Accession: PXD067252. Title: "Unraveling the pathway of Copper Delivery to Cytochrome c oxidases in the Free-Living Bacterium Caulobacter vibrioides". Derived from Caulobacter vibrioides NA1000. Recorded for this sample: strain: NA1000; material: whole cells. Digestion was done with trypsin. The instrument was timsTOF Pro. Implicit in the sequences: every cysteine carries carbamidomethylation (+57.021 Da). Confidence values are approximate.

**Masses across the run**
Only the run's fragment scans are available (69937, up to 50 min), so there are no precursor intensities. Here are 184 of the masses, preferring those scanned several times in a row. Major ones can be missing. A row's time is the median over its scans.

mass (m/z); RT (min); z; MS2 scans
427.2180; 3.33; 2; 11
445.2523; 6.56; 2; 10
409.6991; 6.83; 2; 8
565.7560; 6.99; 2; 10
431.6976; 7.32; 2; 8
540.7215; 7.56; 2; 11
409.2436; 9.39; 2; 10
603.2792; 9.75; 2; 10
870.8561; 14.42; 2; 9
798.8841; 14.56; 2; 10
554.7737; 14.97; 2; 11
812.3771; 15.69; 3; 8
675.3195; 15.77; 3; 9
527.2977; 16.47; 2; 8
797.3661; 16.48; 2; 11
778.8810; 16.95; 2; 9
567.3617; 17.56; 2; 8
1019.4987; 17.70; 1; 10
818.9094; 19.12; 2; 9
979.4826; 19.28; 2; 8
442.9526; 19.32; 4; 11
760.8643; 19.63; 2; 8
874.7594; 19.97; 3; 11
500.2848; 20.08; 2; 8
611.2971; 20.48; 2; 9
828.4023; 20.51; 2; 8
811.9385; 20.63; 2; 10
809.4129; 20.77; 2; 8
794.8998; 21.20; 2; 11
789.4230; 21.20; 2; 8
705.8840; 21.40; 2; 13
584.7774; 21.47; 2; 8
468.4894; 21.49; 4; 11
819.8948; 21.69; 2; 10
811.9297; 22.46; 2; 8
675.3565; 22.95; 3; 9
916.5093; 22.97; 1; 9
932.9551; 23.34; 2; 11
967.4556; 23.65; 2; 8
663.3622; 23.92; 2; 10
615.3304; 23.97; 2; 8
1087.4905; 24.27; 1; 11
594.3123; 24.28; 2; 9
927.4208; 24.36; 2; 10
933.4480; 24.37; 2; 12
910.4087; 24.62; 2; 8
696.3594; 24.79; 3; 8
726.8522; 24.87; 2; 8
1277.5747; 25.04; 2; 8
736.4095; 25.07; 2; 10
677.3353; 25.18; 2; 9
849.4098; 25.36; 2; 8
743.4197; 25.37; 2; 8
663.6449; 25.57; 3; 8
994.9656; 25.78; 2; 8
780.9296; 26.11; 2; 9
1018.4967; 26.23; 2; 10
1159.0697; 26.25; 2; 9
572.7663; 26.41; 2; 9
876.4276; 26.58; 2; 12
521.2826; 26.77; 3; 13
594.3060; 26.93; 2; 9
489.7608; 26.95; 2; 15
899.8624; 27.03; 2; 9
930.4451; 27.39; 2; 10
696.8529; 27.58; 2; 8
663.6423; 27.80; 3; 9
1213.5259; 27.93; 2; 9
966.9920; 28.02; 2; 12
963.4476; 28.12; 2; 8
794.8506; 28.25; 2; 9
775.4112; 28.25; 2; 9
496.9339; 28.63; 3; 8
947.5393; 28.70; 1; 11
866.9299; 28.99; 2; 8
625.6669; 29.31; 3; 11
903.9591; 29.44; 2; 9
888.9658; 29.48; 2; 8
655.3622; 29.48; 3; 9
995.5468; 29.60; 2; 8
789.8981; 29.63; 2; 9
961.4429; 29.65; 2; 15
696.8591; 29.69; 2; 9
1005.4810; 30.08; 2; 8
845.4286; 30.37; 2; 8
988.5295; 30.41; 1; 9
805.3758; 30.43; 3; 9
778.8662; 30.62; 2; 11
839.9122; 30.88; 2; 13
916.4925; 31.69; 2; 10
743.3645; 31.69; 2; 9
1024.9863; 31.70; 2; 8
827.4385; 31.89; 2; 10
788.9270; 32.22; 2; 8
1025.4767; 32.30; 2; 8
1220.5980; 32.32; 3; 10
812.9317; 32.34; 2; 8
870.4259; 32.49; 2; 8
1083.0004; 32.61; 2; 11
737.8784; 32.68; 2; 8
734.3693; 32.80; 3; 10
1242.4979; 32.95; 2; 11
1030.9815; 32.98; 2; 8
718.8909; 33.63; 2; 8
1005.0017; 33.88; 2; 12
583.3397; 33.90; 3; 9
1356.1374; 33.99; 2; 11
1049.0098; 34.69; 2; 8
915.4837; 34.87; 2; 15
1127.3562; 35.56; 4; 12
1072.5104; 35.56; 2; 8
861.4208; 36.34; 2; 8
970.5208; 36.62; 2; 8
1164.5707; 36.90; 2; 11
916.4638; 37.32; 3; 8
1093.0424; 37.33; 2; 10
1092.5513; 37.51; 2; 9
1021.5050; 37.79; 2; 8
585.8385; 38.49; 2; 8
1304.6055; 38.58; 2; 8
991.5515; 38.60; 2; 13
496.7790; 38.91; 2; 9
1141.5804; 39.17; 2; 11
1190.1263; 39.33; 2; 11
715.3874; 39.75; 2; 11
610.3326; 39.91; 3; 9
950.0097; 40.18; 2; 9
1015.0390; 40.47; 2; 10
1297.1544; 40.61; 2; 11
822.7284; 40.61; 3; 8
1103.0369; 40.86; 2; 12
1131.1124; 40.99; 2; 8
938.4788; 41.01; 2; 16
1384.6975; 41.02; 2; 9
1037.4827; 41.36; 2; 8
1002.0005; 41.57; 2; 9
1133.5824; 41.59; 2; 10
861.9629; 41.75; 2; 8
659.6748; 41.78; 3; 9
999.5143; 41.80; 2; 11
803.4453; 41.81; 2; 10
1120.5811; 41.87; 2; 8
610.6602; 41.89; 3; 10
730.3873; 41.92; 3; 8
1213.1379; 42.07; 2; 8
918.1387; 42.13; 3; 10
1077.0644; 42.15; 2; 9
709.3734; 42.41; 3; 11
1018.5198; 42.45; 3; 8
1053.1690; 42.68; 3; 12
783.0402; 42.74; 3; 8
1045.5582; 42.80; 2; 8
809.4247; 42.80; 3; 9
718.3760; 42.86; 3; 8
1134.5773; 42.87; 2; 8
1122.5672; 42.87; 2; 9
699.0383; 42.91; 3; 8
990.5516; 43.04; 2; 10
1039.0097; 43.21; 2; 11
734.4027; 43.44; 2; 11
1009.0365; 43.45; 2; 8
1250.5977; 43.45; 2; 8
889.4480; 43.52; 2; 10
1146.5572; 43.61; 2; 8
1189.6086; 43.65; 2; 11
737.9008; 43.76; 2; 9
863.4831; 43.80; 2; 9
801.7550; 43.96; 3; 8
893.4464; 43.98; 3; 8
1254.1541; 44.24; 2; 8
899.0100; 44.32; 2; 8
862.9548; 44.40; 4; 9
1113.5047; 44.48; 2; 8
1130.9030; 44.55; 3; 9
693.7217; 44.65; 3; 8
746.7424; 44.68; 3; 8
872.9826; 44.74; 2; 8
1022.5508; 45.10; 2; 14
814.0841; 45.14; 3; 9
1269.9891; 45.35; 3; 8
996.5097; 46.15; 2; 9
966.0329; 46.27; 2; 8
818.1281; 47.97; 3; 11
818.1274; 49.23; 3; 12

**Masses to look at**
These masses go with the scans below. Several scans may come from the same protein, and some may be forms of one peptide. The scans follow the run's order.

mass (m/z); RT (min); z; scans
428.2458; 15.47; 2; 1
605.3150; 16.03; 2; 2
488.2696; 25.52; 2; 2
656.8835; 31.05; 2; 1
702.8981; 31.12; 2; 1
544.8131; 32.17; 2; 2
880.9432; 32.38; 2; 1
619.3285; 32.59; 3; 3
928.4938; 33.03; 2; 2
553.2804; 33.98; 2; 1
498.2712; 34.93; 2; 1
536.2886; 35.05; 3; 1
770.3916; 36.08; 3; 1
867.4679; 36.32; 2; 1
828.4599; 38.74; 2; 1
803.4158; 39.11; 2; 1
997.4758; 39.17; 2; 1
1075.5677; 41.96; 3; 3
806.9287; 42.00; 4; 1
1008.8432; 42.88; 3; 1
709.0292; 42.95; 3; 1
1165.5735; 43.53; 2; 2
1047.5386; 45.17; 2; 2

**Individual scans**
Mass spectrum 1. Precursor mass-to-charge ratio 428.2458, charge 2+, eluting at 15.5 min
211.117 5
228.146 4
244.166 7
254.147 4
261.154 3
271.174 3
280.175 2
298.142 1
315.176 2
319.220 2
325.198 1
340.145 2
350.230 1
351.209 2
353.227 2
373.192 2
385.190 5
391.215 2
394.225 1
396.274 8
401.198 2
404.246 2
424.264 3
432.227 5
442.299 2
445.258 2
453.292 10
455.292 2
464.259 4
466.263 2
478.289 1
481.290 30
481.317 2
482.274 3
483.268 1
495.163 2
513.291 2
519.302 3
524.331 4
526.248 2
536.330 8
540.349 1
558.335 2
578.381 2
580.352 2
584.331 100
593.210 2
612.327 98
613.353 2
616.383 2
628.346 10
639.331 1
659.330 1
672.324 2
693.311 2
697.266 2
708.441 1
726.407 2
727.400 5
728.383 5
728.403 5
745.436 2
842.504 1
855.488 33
Marked peaks: 244.166: y2 +PK, 432.227: y4 +GM, 628.346: y6 +PV, 228.146: b2 +AR, 325.198: b3 +P, 424.264: b4 +V, 481.290: b5 +G, 612.327: b6 +M, 211.117: b2-NH3, 464.259: b5-NH3, 396.274: a4, 453.292: a5, 584.331: a6, 855.488: prec, 353.227: RPV internal, 385.190: PVGM internal
Assignment: ARPVGMPK [secure]

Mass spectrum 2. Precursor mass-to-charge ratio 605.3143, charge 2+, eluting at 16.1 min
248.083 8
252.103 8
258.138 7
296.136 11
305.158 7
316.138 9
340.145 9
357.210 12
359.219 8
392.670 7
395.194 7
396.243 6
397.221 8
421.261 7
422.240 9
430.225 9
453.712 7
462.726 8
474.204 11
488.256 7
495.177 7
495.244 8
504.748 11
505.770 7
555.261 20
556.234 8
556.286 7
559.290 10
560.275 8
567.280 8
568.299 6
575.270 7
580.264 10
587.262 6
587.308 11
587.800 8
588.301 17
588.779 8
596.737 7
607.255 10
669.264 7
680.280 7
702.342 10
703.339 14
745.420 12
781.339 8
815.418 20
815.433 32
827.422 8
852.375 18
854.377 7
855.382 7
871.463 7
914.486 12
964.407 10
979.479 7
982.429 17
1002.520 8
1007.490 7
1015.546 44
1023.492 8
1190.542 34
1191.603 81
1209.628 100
Marked peaks: 430.225: y4, 702.342: y8, 815.433: y9 +I, 914.486: y10 +V, 1015.546: y11 +T, 296.136: b3 +GHT, 568.299: y12-NH3++, 1209.628: prec
Assignment: GHTVIGSAGGPEK [probable]

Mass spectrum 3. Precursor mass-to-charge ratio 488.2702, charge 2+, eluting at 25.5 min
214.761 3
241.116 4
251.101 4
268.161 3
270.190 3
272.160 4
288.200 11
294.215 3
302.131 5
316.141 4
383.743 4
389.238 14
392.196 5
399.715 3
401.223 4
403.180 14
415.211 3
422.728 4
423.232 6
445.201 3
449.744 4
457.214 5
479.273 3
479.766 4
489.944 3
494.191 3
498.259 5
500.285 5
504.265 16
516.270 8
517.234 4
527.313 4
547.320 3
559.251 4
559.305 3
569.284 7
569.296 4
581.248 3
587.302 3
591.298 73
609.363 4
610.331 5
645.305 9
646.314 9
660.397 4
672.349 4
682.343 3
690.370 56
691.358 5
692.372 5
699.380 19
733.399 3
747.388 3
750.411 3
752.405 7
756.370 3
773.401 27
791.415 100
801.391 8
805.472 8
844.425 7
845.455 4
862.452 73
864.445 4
Marked peaks: 389.238: y3 +LEK, 504.265: y4 +D, 591.298: y5 +S, 690.370: y6 +V, 791.415: y7 +T, 862.452: y8 +A, 587.302: b6, 672.349: y6-H2O, 773.401: y7-H2O, 422.728: y8-H2O++, 569.296: b6-H2O, 559.305: a6, 272.160: ATV internal, 403.180: TVSD internal
Assignment: IATVSDLEK [secure]

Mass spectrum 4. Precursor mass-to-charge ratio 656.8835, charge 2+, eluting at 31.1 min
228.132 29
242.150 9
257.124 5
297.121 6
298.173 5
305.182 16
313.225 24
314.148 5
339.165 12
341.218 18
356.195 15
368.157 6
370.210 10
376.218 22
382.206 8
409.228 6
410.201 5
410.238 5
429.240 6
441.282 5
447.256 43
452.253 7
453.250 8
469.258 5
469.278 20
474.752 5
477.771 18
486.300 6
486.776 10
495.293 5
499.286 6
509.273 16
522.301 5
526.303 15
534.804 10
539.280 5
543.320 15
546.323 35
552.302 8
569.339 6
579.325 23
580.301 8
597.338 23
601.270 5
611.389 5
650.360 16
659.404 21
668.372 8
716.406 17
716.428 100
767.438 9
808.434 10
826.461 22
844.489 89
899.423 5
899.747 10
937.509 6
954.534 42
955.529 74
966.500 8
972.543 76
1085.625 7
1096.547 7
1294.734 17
Marked peaks: 305.182: y3 +SAK, 376.218: y4 +A, 447.256: y5 +A, 546.323: y6 +V, 659.404: y7 +L, 716.428: y8 +G, 844.489: y9 +Q, 972.543: y10 +Q, 486.776: y10++, 1085.625: y11 +I, 543.320: y11++, 228.132: b3 +AGV, 341.218: b4 +I, 469.278: b5 +Q, 597.338: b6 +Q, 767.438: b8 +GL, 429.240: y5-H2O, 954.534: y10-H2O, 955.529: y10-NH3, 477.771: y10-H2O++, 534.804: y11-NH3++, 452.253: b5-NH3, 579.325: b6-H2O, 580.301: b6-NH3, 313.225: a4, 441.282: a5, 569.339: a6, 242.150: IQ internal, 257.124: QQ internal, 314.148: QQG internal, 370.210: IQQ internal
Assignment: AGVIQQGLVAASAK [secure]
Likely also present: FAEGTSAAGVFTR, charge 2, m/z 657.33; its peaks: 522.301: y4, 650.360: y6, 808.434: y8, 966.500: y10

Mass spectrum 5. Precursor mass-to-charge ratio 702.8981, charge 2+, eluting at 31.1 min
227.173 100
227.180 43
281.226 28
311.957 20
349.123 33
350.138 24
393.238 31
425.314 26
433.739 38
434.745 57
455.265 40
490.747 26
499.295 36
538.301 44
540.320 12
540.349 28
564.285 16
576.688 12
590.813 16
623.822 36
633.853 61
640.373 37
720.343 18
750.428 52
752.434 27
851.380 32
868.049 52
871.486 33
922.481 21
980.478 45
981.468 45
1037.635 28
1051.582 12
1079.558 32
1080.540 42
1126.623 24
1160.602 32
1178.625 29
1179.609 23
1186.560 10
Marked peaks: 750.428: y6, 980.478: y8 +DD, 490.747: y8++, 1079.558: y9 +V, 1178.625: y10 +V, 227.173: b2 +LL, 425.314: b4 +VV, 540.349: b5 +D, 499.295: y4-NH3, 1160.602: y10-H2O, 350.138: DYA internal
Assignment: LLVVDDYAVNRK [probable]

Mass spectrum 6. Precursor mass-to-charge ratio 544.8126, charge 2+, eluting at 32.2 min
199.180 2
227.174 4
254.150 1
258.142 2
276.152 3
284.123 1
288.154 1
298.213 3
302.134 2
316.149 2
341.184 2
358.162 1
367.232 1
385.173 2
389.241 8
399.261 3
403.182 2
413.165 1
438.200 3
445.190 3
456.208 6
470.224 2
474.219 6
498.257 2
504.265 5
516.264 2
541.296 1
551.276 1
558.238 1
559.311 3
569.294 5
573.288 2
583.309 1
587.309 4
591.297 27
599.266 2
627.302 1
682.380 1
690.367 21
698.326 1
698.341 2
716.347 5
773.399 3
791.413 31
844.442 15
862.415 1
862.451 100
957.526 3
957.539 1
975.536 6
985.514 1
Against scan 3, the neutral mass is about 113.08 Da heavier. The peaks in common include scan 3's y3, y4, y5, y6, y7 and y8.
Marked peaks: 276.152: y2 +EK, 389.241: y3 +L, 504.265: y4 +D, 591.297: y5 +S, 690.367: y6 +V, 791.413: y7 +T, 862.451: y8 +A, 975.536: y9 +I, 227.174: b2 +LI, 298.213: b3 +A, 399.261: b4 +T, 258.142: y2-H2O, 573.288: y5-H2O, 773.399: y7-H2O, 844.442: y8-H2O, 957.526: y9-H2O, 682.380: b7-H2O, 199.180: a2, 284.123: VSD-H2O internal, 288.154: TVS internal, 302.134: VSD internal, 316.149: SDL internal, 358.162: DLE internal, 403.182: TVSD internal, 445.190: SDLE internal
Assignment: LIATVSDLEK [secure]

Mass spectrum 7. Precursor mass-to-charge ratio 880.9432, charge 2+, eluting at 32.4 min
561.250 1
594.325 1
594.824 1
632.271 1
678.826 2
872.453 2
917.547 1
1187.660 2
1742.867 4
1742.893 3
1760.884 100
Marked peaks: 1187.660: y11, 594.325: y11++, 1760.884: prec, 594.824: y11++ isotope
Assignment: ETVEDGVDRAPNAFLK [uncertain]

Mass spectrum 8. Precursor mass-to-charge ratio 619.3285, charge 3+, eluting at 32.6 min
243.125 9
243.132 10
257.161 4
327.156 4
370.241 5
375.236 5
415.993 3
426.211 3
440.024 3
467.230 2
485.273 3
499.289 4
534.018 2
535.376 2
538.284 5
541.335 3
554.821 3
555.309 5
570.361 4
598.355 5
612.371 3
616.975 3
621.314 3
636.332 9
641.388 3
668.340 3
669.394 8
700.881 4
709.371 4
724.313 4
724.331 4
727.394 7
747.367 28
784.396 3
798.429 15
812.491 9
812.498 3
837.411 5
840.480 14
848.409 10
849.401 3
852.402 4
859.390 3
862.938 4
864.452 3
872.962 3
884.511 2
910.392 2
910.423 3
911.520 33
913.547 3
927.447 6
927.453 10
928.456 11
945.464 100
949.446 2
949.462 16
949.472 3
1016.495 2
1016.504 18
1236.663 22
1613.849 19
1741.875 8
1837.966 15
Marked peaks: 375.236: y3 +LSR, 747.367: y6 +QED, 848.409: y7 +T, 945.464: y8 +P, 1016.504: y9 +A, 1613.849: y15, 243.132: b2 +IE, 499.289: b5 +AGK, 612.371: b6 +L, 727.394: b7 +D, 840.480: b8 +I, 911.520: b9 +A, 555.309: b11++ +PT, 927.453: y8-H2O, 798.429: y15-H2O++, 862.938: y16-H2O++, 812.491: a8, 257.161: AGK internal, 928.456: y8-H2O isotope
Assignment: IEAGKLDIAPTQEDLSR [secure]

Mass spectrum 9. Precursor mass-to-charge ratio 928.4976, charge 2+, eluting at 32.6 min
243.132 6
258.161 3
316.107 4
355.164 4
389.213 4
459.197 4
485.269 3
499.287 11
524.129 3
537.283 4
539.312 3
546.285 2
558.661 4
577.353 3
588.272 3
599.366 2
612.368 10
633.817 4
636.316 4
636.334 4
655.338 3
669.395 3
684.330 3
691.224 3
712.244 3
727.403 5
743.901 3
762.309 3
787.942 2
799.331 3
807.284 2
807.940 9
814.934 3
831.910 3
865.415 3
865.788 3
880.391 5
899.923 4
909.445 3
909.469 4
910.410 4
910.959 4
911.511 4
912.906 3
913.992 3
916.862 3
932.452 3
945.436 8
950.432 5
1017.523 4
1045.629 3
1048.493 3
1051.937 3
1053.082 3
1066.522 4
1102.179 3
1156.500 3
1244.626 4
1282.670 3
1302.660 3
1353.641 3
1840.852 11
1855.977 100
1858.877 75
The same neutral mass as scan 8, at another charge and at about the same time. Shared peaks include scan 8's b2, b5, b6, b7 and b9.
Marked peaks: 1244.626: y11, 243.132: b2 +IE, 499.287: b5 +AGK, 612.368: b6 +L, 727.403: b7 +D, 911.511: b9 +IA, 1855.977: prec
Assignment: IEAGKLDIAPTQEDLSR [probable]

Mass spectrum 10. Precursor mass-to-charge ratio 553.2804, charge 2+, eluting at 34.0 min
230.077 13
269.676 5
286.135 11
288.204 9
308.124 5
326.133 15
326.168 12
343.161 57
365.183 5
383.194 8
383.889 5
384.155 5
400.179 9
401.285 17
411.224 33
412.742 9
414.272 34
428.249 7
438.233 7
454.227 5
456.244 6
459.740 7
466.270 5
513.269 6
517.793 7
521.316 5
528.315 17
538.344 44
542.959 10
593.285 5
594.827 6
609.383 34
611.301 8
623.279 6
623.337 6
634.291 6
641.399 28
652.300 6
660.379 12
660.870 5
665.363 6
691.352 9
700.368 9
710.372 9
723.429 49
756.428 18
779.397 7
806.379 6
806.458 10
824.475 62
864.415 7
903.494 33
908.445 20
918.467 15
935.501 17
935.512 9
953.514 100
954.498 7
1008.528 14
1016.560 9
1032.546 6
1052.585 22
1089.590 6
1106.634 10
Marked peaks: 414.272: y4, 528.315: y5 +N, 641.399: y6 +L, 756.428: y7 +D, 903.494: y8 +F
Assignment: SDFDLNPGLK [probable]

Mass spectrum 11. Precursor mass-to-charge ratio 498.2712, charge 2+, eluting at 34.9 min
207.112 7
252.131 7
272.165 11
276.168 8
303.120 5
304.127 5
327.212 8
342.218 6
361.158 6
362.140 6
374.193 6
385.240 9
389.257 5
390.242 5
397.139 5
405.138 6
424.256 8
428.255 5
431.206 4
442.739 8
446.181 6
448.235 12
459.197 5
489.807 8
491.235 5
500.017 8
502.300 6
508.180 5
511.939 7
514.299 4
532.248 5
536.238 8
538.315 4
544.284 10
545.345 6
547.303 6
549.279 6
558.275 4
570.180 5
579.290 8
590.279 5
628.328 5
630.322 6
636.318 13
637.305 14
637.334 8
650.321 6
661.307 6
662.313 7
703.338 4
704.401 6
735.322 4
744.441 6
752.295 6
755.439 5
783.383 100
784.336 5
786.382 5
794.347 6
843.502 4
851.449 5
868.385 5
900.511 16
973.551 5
Marked peaks: 276.168: y2 +TR, 389.257: y3 +L, 549.279: y4 +C, 636.318: y5 +S, 783.383: y6 +F, 532.248: y4-NH3, 342.218: b3-H2O, 361.158: SCL internal
Assignment: LVFSCLTR [secure]

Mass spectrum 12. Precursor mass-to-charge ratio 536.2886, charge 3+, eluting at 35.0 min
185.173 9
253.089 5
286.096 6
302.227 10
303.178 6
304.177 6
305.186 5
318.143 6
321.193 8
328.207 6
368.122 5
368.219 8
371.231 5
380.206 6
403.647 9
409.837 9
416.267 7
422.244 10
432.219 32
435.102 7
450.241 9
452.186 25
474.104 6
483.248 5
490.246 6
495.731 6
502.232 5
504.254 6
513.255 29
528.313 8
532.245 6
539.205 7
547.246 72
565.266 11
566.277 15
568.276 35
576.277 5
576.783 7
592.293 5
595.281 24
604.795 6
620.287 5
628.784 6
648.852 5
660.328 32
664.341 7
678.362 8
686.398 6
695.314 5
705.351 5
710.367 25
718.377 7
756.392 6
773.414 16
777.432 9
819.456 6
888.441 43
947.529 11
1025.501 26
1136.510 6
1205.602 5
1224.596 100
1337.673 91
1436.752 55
Marked peaks: 303.178: y3 +AGR, 432.219: y4 +E, 547.246: y5 +D, 660.328: y6 +L, 773.414: y7 +L, 888.441: y8 +D, 1025.501: y9 +H, 513.255: y9++, 1224.596: y11 +AQ, 1337.673: y12 +I, 1436.752: y13 +V, 947.529: b9, 756.392: y7-NH3, 504.254: y9-H2O++, 568.276: y10-H2O++, 710.367: y13-NH3++, 452.186: AQHD internal
Assignment: GIVIAQHDLLDEAGR [secure]

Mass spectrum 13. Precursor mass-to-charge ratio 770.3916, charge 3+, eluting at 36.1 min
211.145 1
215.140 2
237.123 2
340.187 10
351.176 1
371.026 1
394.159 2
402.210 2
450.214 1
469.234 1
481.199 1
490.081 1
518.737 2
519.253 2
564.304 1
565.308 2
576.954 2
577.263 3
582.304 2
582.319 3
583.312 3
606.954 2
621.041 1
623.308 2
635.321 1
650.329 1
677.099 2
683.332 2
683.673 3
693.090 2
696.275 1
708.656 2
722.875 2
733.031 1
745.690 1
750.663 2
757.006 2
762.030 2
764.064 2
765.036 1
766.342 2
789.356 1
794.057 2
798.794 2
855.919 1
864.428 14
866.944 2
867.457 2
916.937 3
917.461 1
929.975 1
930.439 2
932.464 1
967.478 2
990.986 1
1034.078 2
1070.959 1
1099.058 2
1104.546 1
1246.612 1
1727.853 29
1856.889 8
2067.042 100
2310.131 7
Marked peaks: 577.263: y5, 402.210: y7++ +LL, 932.464: y8 +E, 722.875: y12++, 1727.853: y15 +PGE, 864.428: y15++, 1856.889: y16 +E, 2067.042: y18 +PL, 340.187: b3 +LEP, 582.319: b5 +LE, 866.944: b15++, 855.919: y15-NH3++, 564.304: b5-H2O, 215.140: a2, 211.145: PL internal
Assignment: LEPLEPGEREQVELLEESGR [probable]

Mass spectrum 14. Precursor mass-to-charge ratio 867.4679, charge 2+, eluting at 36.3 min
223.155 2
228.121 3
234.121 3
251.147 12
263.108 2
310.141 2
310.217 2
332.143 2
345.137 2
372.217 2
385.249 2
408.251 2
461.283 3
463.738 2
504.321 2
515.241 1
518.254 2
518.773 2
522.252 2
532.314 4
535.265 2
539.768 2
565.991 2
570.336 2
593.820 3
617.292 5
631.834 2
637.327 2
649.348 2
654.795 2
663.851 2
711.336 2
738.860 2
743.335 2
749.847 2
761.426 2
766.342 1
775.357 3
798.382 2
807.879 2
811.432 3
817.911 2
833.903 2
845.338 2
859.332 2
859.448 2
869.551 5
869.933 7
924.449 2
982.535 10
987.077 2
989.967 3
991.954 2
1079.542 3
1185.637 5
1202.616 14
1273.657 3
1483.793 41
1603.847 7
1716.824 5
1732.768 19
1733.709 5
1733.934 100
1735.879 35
Marked peaks: 385.249: y3 +PLR, 570.336: y5 +AN, 982.535: y9, 1202.616: y11 +GY, 1273.657: y12 +A, 637.327: y12++, 1483.793: y14 +PI, 251.147: b2 +LH, 461.283: b4 +PI, 532.314: b5 +A, 1603.847: y15-NH3, 223.155: a2, 1733.934: prec, 617.292: PIAGYD internal
Assignment: LHPIAGYDPSLANPLR [probable]

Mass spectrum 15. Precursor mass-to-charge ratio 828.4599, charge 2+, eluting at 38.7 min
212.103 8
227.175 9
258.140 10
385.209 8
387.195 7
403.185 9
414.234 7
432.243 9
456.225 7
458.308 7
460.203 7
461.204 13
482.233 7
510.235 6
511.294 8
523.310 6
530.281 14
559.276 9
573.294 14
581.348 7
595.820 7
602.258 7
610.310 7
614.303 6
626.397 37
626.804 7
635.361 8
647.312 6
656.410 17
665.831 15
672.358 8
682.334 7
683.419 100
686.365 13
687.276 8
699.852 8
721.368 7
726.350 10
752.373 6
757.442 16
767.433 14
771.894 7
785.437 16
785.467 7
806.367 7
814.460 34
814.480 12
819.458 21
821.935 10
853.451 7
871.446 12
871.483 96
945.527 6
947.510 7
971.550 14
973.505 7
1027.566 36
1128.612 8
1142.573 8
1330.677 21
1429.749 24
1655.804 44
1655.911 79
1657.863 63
Marked peaks: 458.308: y4, 626.397: y6 +PA, 683.419: y7 +G, 814.460: y8 +M, 871.483: y9 +G, 1027.566: y11 +GV, 1128.612: y12 +T, 1330.677: y14 +SD, 665.831: y14++, 1429.749: y15 +V, 227.175: b2 +II, 686.365: b7, 785.437: b8 +V, 973.505: b10 +GM, 767.433: b8-H2O, 757.442: a8, 819.458: prec-H2O++, 1655.911: prec, 403.185: VSDT internal
Assignment: IIVSDTGVGMGPAVLAR [secure]

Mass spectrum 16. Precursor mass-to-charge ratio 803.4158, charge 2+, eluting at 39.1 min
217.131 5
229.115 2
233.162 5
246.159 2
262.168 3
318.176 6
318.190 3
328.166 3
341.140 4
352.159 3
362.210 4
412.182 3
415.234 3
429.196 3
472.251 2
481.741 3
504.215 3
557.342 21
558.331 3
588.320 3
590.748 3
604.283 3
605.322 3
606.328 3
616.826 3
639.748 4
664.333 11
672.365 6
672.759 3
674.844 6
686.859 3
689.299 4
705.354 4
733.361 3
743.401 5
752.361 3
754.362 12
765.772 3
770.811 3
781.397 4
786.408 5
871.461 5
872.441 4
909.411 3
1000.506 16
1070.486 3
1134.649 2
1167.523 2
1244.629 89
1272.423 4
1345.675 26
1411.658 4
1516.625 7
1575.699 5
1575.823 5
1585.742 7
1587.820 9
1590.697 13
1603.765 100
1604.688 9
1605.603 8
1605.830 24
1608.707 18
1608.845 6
Marked peaks: 246.159: y2 +AR, 557.342: y5 +PTI, 672.365: y6 +D, 743.401: y7 +A, 871.461: y8 +Q, 1000.506: y9 +E, 1244.629: y11 +PF, 1345.675: y12 +T, 362.210: b3 +IFT, 606.328: b5 +PF, 664.333: y12-H2O++, 588.320: b5-H2O, 233.162: a2, 1605.830: prec, 412.182: QADP internal
Assignment: IFTPFEQADPTIAR [secure]

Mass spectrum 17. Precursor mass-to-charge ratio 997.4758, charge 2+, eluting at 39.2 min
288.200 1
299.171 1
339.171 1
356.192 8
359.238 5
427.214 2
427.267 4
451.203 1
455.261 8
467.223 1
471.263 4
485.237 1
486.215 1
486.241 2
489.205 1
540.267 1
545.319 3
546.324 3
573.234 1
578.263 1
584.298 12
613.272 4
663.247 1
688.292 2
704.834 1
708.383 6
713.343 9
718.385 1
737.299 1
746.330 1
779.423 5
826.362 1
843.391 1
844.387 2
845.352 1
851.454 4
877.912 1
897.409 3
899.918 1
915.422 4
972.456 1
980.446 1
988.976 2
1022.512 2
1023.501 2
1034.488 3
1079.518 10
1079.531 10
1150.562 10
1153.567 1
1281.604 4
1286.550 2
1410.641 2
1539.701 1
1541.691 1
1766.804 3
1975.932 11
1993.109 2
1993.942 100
Marked peaks: 288.200: y2 +IR, 359.238: y3 +A, 545.319: y4 +W, 708.383: y5 +Y, 779.423: y6 +A, 1022.512: y9 +GDA, 1079.531: y10 +G, 540.267: y10++, 1150.562: y11 +A, 1281.604: y12 +M, 1410.641: y13 +E, 1539.701: y14 +E, 1766.804: y16 +QV, 356.192: b4, 455.261: b5 +V, 584.298: b6 +E, 713.343: b7 +E, 844.387: b8 +M, 915.422: b9 +A, 972.456: b10 +G, 1286.550: b14, 339.171: b4-NH3, 826.362: b8-H2O, 897.409: b9-H2O, 427.267: a5, 988.976: prec-NH3++, 1993.942: prec, 299.171: AQV internal, 486.215: QVEE internal
Assignment: VGAQVEEMAGGDAAYWAIR [secure]

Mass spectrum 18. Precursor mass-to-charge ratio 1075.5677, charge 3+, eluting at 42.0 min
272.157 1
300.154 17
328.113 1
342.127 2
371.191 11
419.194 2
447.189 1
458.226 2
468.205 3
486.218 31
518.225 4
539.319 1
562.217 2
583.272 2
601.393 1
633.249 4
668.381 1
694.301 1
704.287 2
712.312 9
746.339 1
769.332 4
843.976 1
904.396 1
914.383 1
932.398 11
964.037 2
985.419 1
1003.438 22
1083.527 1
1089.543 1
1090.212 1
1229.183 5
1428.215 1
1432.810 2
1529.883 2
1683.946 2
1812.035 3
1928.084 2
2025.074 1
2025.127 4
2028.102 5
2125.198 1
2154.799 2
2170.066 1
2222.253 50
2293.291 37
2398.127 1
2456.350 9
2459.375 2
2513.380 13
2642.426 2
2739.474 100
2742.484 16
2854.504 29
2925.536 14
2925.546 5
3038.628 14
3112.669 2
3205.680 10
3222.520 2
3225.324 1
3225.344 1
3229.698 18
Marked peaks: 601.393: y5, 668.381: y13++, 1432.810: y14 +P, 1529.883: y15 +P, 1683.946: y17 +PG, 1812.035: y18 +K, 964.037: y19++ +D, 2125.198: y21 +VV, 2222.253: y22 +P, 2293.291: y23 +A, 2456.350: y24 +Y, 2513.380: y25 +G, 2642.426: y26 +E, 2739.474: y27 +P, 2854.504: y28 +D, 2925.536: y29 +A, 3038.628: y30 +L, 300.154: b3 +DAL, 371.191: b4 +A, 486.218: b5 +D, 583.272: b6 +P, 712.312: b7 +E, 769.332: b8 +G, 932.398: b9 +Y, 1003.438: b10 +A, 468.205: b5-H2O, 694.301: b7-H2O, 914.383: b9-H2O, 985.419: b10-H2O, 272.157: a3, 458.226: a5, 342.127: DPE internal, 447.189: PEGY internal, 518.225: PEGYA internal, 539.319: PVVDK internal
Assignment: DALADPEGYAPVVDKPGPPPPQNAGAVVELLK [secure]

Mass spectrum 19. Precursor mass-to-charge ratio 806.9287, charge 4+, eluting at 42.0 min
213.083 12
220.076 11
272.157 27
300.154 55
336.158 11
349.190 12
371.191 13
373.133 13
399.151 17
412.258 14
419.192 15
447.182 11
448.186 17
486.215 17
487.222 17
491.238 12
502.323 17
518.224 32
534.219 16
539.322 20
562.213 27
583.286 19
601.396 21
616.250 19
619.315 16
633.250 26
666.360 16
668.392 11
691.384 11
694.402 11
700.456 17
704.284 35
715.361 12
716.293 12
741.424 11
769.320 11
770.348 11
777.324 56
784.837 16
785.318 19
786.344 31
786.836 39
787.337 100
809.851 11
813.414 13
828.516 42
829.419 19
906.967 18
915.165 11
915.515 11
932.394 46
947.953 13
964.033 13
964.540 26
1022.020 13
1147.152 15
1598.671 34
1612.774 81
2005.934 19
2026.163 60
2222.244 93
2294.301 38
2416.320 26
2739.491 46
Same neutral mass as scan 18, in a different charge state and at about the same time. The peaks in common include that scan's b4, b5, b9, y5, y13++, y19++, y22 and y27.
Marked peaks: 502.323: y4, 601.396: y5 +V, 700.456: y6 +V, 828.516: y8 +GA, 668.392: y13++, 964.033: y19++, 2026.163: y20 +V, 2222.244: y22 +PV, 741.424: y22+++, 1147.152: y23++ +A, 2739.491: y27, 300.154: b3 +DAL, 371.191: b4 +A, 486.215: b5 +D, 932.394: b9, 272.157: a3, 399.151: DPEG internal, 518.224: PEGYA internal, 964.540: y19++ isotope
Assignment: DALADPEGYAPVVDKPGPPPPQNAGAVVELLK [probable]

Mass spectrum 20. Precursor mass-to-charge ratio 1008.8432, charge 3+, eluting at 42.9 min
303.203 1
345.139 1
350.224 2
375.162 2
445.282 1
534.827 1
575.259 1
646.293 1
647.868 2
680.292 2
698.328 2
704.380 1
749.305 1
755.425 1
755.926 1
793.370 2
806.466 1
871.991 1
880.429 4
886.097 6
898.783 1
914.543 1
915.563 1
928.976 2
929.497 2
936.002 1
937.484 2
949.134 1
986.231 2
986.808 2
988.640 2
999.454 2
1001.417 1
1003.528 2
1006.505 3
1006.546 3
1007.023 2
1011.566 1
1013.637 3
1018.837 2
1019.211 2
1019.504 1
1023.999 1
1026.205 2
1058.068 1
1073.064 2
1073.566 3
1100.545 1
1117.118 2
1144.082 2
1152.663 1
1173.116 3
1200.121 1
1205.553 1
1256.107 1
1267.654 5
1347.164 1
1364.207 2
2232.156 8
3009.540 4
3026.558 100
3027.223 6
Marked peaks: 303.203: y3 +VGK, 534.827: y11++, 647.868: y13++ +PE, 755.425: y15++ +SK, 1073.064: y20++, 2232.156: y21 +S, 1173.116: y22++ +I, 1347.164: y25++ +CGM, 680.292: b6, 793.370: b7 +I, 755.926: y15++ isotope, 1073.566: y20++ isotope
Assignment: FALCGMISQYNETSKPEGPSNIILAVGK [probable]

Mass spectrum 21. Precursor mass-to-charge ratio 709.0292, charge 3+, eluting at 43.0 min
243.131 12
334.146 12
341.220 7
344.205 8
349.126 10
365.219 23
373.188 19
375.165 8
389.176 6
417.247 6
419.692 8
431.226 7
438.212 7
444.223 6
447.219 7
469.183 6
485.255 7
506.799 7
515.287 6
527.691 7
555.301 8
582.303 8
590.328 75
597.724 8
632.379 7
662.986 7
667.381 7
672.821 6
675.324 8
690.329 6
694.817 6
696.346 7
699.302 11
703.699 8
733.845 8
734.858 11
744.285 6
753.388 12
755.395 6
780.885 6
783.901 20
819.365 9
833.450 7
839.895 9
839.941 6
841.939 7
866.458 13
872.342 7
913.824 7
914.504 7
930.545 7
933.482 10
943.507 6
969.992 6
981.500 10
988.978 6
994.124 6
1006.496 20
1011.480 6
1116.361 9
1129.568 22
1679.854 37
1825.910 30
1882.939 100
Marked peaks: 365.219: y3 +FAK, 590.328: y5 +PQ, 753.388: y6 +Y, 866.458: y7 +L, 981.500: y8 +D, 690.329: y11++ +NHF, 733.845: y12++ +S, 839.941: y14++ +IV, 1825.910: y15 +F, 1882.939: y16 +G, 1006.496: y17++ +E, 243.131: b2 +LE, 447.219: b4 +GF, 933.482: y16-NH3++, 417.247: GFIV internal, 444.223: PQFA internal
Assignment: LEGFIVSNHFDLYPQFAK [secure]

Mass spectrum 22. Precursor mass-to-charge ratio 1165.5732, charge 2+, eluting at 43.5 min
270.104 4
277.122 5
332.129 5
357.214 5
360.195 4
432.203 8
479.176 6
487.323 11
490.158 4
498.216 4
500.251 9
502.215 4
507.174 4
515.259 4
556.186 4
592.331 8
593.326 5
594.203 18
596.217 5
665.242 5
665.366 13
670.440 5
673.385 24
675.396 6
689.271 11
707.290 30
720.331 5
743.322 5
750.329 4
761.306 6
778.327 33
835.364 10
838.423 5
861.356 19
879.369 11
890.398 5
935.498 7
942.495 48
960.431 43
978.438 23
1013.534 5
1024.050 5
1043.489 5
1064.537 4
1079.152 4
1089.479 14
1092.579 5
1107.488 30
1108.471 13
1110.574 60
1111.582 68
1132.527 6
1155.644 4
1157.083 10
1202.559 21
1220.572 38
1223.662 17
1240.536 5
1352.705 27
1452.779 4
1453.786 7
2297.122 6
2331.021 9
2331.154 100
Marked peaks: 487.323: y4, 673.385: y6 +GE, 942.495: y9 +PGD, 1013.534: y10 +A, 1110.574: y11 +P, 1223.662: y12 +L, 1352.705: y13 +E, 1064.537: y20++, 594.203: b5, 707.290: b6 +L, 778.327: b7 +A, 879.369: b8 +T, 978.438: b9 +V, 1107.488: b10 +E, 1220.572: b11 +L, 357.214: y3-NH3, 1092.579: y11-H2O, 689.271: b6-H2O, 861.356: b8-H2O, 960.431: b9-H2O, 1089.479: b10-H2O, 1202.559: b11-H2O, 750.329: a7, 1157.083: prec-NH3++, 479.176: SDFE internal, 1111.582: y11 isotope
Assignment: DSDFELATVELPAPGDGEIQVK [secure]

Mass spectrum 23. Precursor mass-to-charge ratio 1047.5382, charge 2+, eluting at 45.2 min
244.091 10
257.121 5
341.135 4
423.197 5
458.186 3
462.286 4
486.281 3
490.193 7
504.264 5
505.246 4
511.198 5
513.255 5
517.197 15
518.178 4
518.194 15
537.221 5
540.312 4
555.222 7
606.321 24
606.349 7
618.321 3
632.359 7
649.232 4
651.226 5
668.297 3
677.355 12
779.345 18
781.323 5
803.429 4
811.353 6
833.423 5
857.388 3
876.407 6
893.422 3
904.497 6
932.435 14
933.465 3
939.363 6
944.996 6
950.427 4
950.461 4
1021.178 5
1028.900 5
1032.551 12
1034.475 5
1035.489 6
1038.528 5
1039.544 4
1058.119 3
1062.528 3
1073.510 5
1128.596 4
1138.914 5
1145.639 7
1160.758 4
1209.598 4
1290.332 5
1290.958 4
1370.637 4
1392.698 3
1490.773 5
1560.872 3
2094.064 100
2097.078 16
Marked peaks: 606.321: y6, 677.355: y7 +A, 904.497: y10 +GAV, 1032.551: y11 +Q, 1145.639: y12 +L, 779.345: b7, 1062.528: b10 +LGL, 1128.596: y12-NH3, 517.197: b5-H2O, 518.194: b5-NH3, 649.232: b6-NH3, 932.435: b9-NH3, 1038.528: prec-H2O++, 2094.064: prec, 244.091: GGE internal
Assignment: QYGGEMILGLQGAVAPFTGGK [probable]

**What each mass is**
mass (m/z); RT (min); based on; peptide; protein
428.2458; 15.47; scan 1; ARPVGMPK; NAD/NADH-dependent eicosanoid dehydrogenase (A0A0H3C864)
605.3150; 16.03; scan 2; GHTVIGSAGGPEK; NAD/NADH-dependent eicosanoid dehydrogenase (A0A0H3C864)
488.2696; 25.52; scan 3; IATVSDLEK; rnd
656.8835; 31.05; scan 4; AGVIQQGLVAASAK; Glucan 1,4-beta-glucosidase (A0A0H3C7X7)
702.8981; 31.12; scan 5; LLVVDDYAVNRK; histidine kinase (A0A0H3C5H6)
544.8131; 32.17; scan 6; LIATVSDLEK; rnd
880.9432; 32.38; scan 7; ETVEDGVDRAPNAFLK (uncertain); NAD/NADH-dependent eicosanoid dehydrogenase (A0A0H3C864), if the peptide is right
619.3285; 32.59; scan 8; IEAGKLDIAPTQEDLSR; histidine kinase (A0A0H3C5H6)
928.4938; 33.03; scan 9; IEAGKLDIAPTQEDLSR; histidine kinase (A0A0H3C5H6)
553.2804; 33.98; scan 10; SDFDLNPGLK; CoA pyrophosphatase (A0A0H3C5T9)
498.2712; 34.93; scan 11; LVFSCLTR; Hot dog superfamily protein (A0A0H3C5E6)
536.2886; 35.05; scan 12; GIVIAQHDLLDEAGR; Hot dog superfamily protein (A0A0H3C5E6)
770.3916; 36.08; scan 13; LEPLEPGEREQVELLEESGR; histidine kinase (A0A0H3C5H6)
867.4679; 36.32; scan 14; LHPIAGYDPSLANPLR; CoA pyrophosphatase (A0A0H3C5T9)
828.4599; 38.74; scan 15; IIVSDTGVGMGPAVLAR; histidine kinase (A0A0H3C5H6)
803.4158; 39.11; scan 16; IFTPFEQADPTIAR; histidine kinase (A0A0H3C5H6)
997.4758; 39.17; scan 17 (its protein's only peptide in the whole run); VGAQVEEMAGGDAAYWAIR; Acetyltransferase, GNAT family (A0A0H3C8U3) (rests on one peptide)
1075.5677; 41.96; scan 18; DALADPEGYAPVVDKPGPPPPQNAGAVVELLK; rnd
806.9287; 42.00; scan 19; DALADPEGYAPVVDKPGPPPPQNAGAVVELLK; rnd
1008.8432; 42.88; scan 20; FALCGMISQYNETSKPEGPSNIILAVGK; NAD/NADH-dependent eicosanoid dehydrogenase (A0A0H3C864)
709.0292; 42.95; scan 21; LEGFIVSNHFDLYPQFAK; NAD/NADH-dependent eicosanoid dehydrogenase (A0A0H3C864)
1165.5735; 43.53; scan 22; DSDFELATVELPAPGDGEIQVK; NAD/NADH-dependent eicosanoid dehydrogenase (A0A0H3C864)
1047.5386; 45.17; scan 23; QYGGEMILGLQGAVAPFTGGK; Glucan 1,4-beta-glucosidase (A0A0H3C7X7)

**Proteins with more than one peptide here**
- Scans 1, 2, 20, 21 and 22: 5 peptides of NAD/NADH-dependent eicosanoid dehydrogenase (CCNA_02095, A0A0H3C864). These scans cover residues 11-40, 178-190, 248-275 and 279-296 of its 341 residues. Scan 7 may belong here too.
- Scans 3, 6, 18 and 19: 3 peptides of Ribonuclease D (rnd, A0A0H3CAA2). These scans cover residues 280-311 and 327-336 of its 389 residues.
- Scans 4 and 23: 2 peptides of Glucan 1,4-beta-glucosidase (CCNA_00839, A0A0H3C7X7). These scans cover residues 216-250 of its 826 residues.
- Scans 5, 8, 9, 13, 15 and 16: 5 peptides of histidine kinase (CCNA_00760, A0A0H3C5H6). These scans cover residues 228-247, 262-278, 356-386 and 449-460 of its 566 residues.
- Scans 10 and 14: 2 peptides of CoA pyrophosphatase (CCNA_00412, A0A0H3C5T9). These scans cover residues 14-39 of its 216 residues.
- Scans 11 and 12: 2 peptides of Hot dog superfamily protein (CCNA_00216, A0A0H3C5E6). These scans cover residues 103-125 of its 130 residues.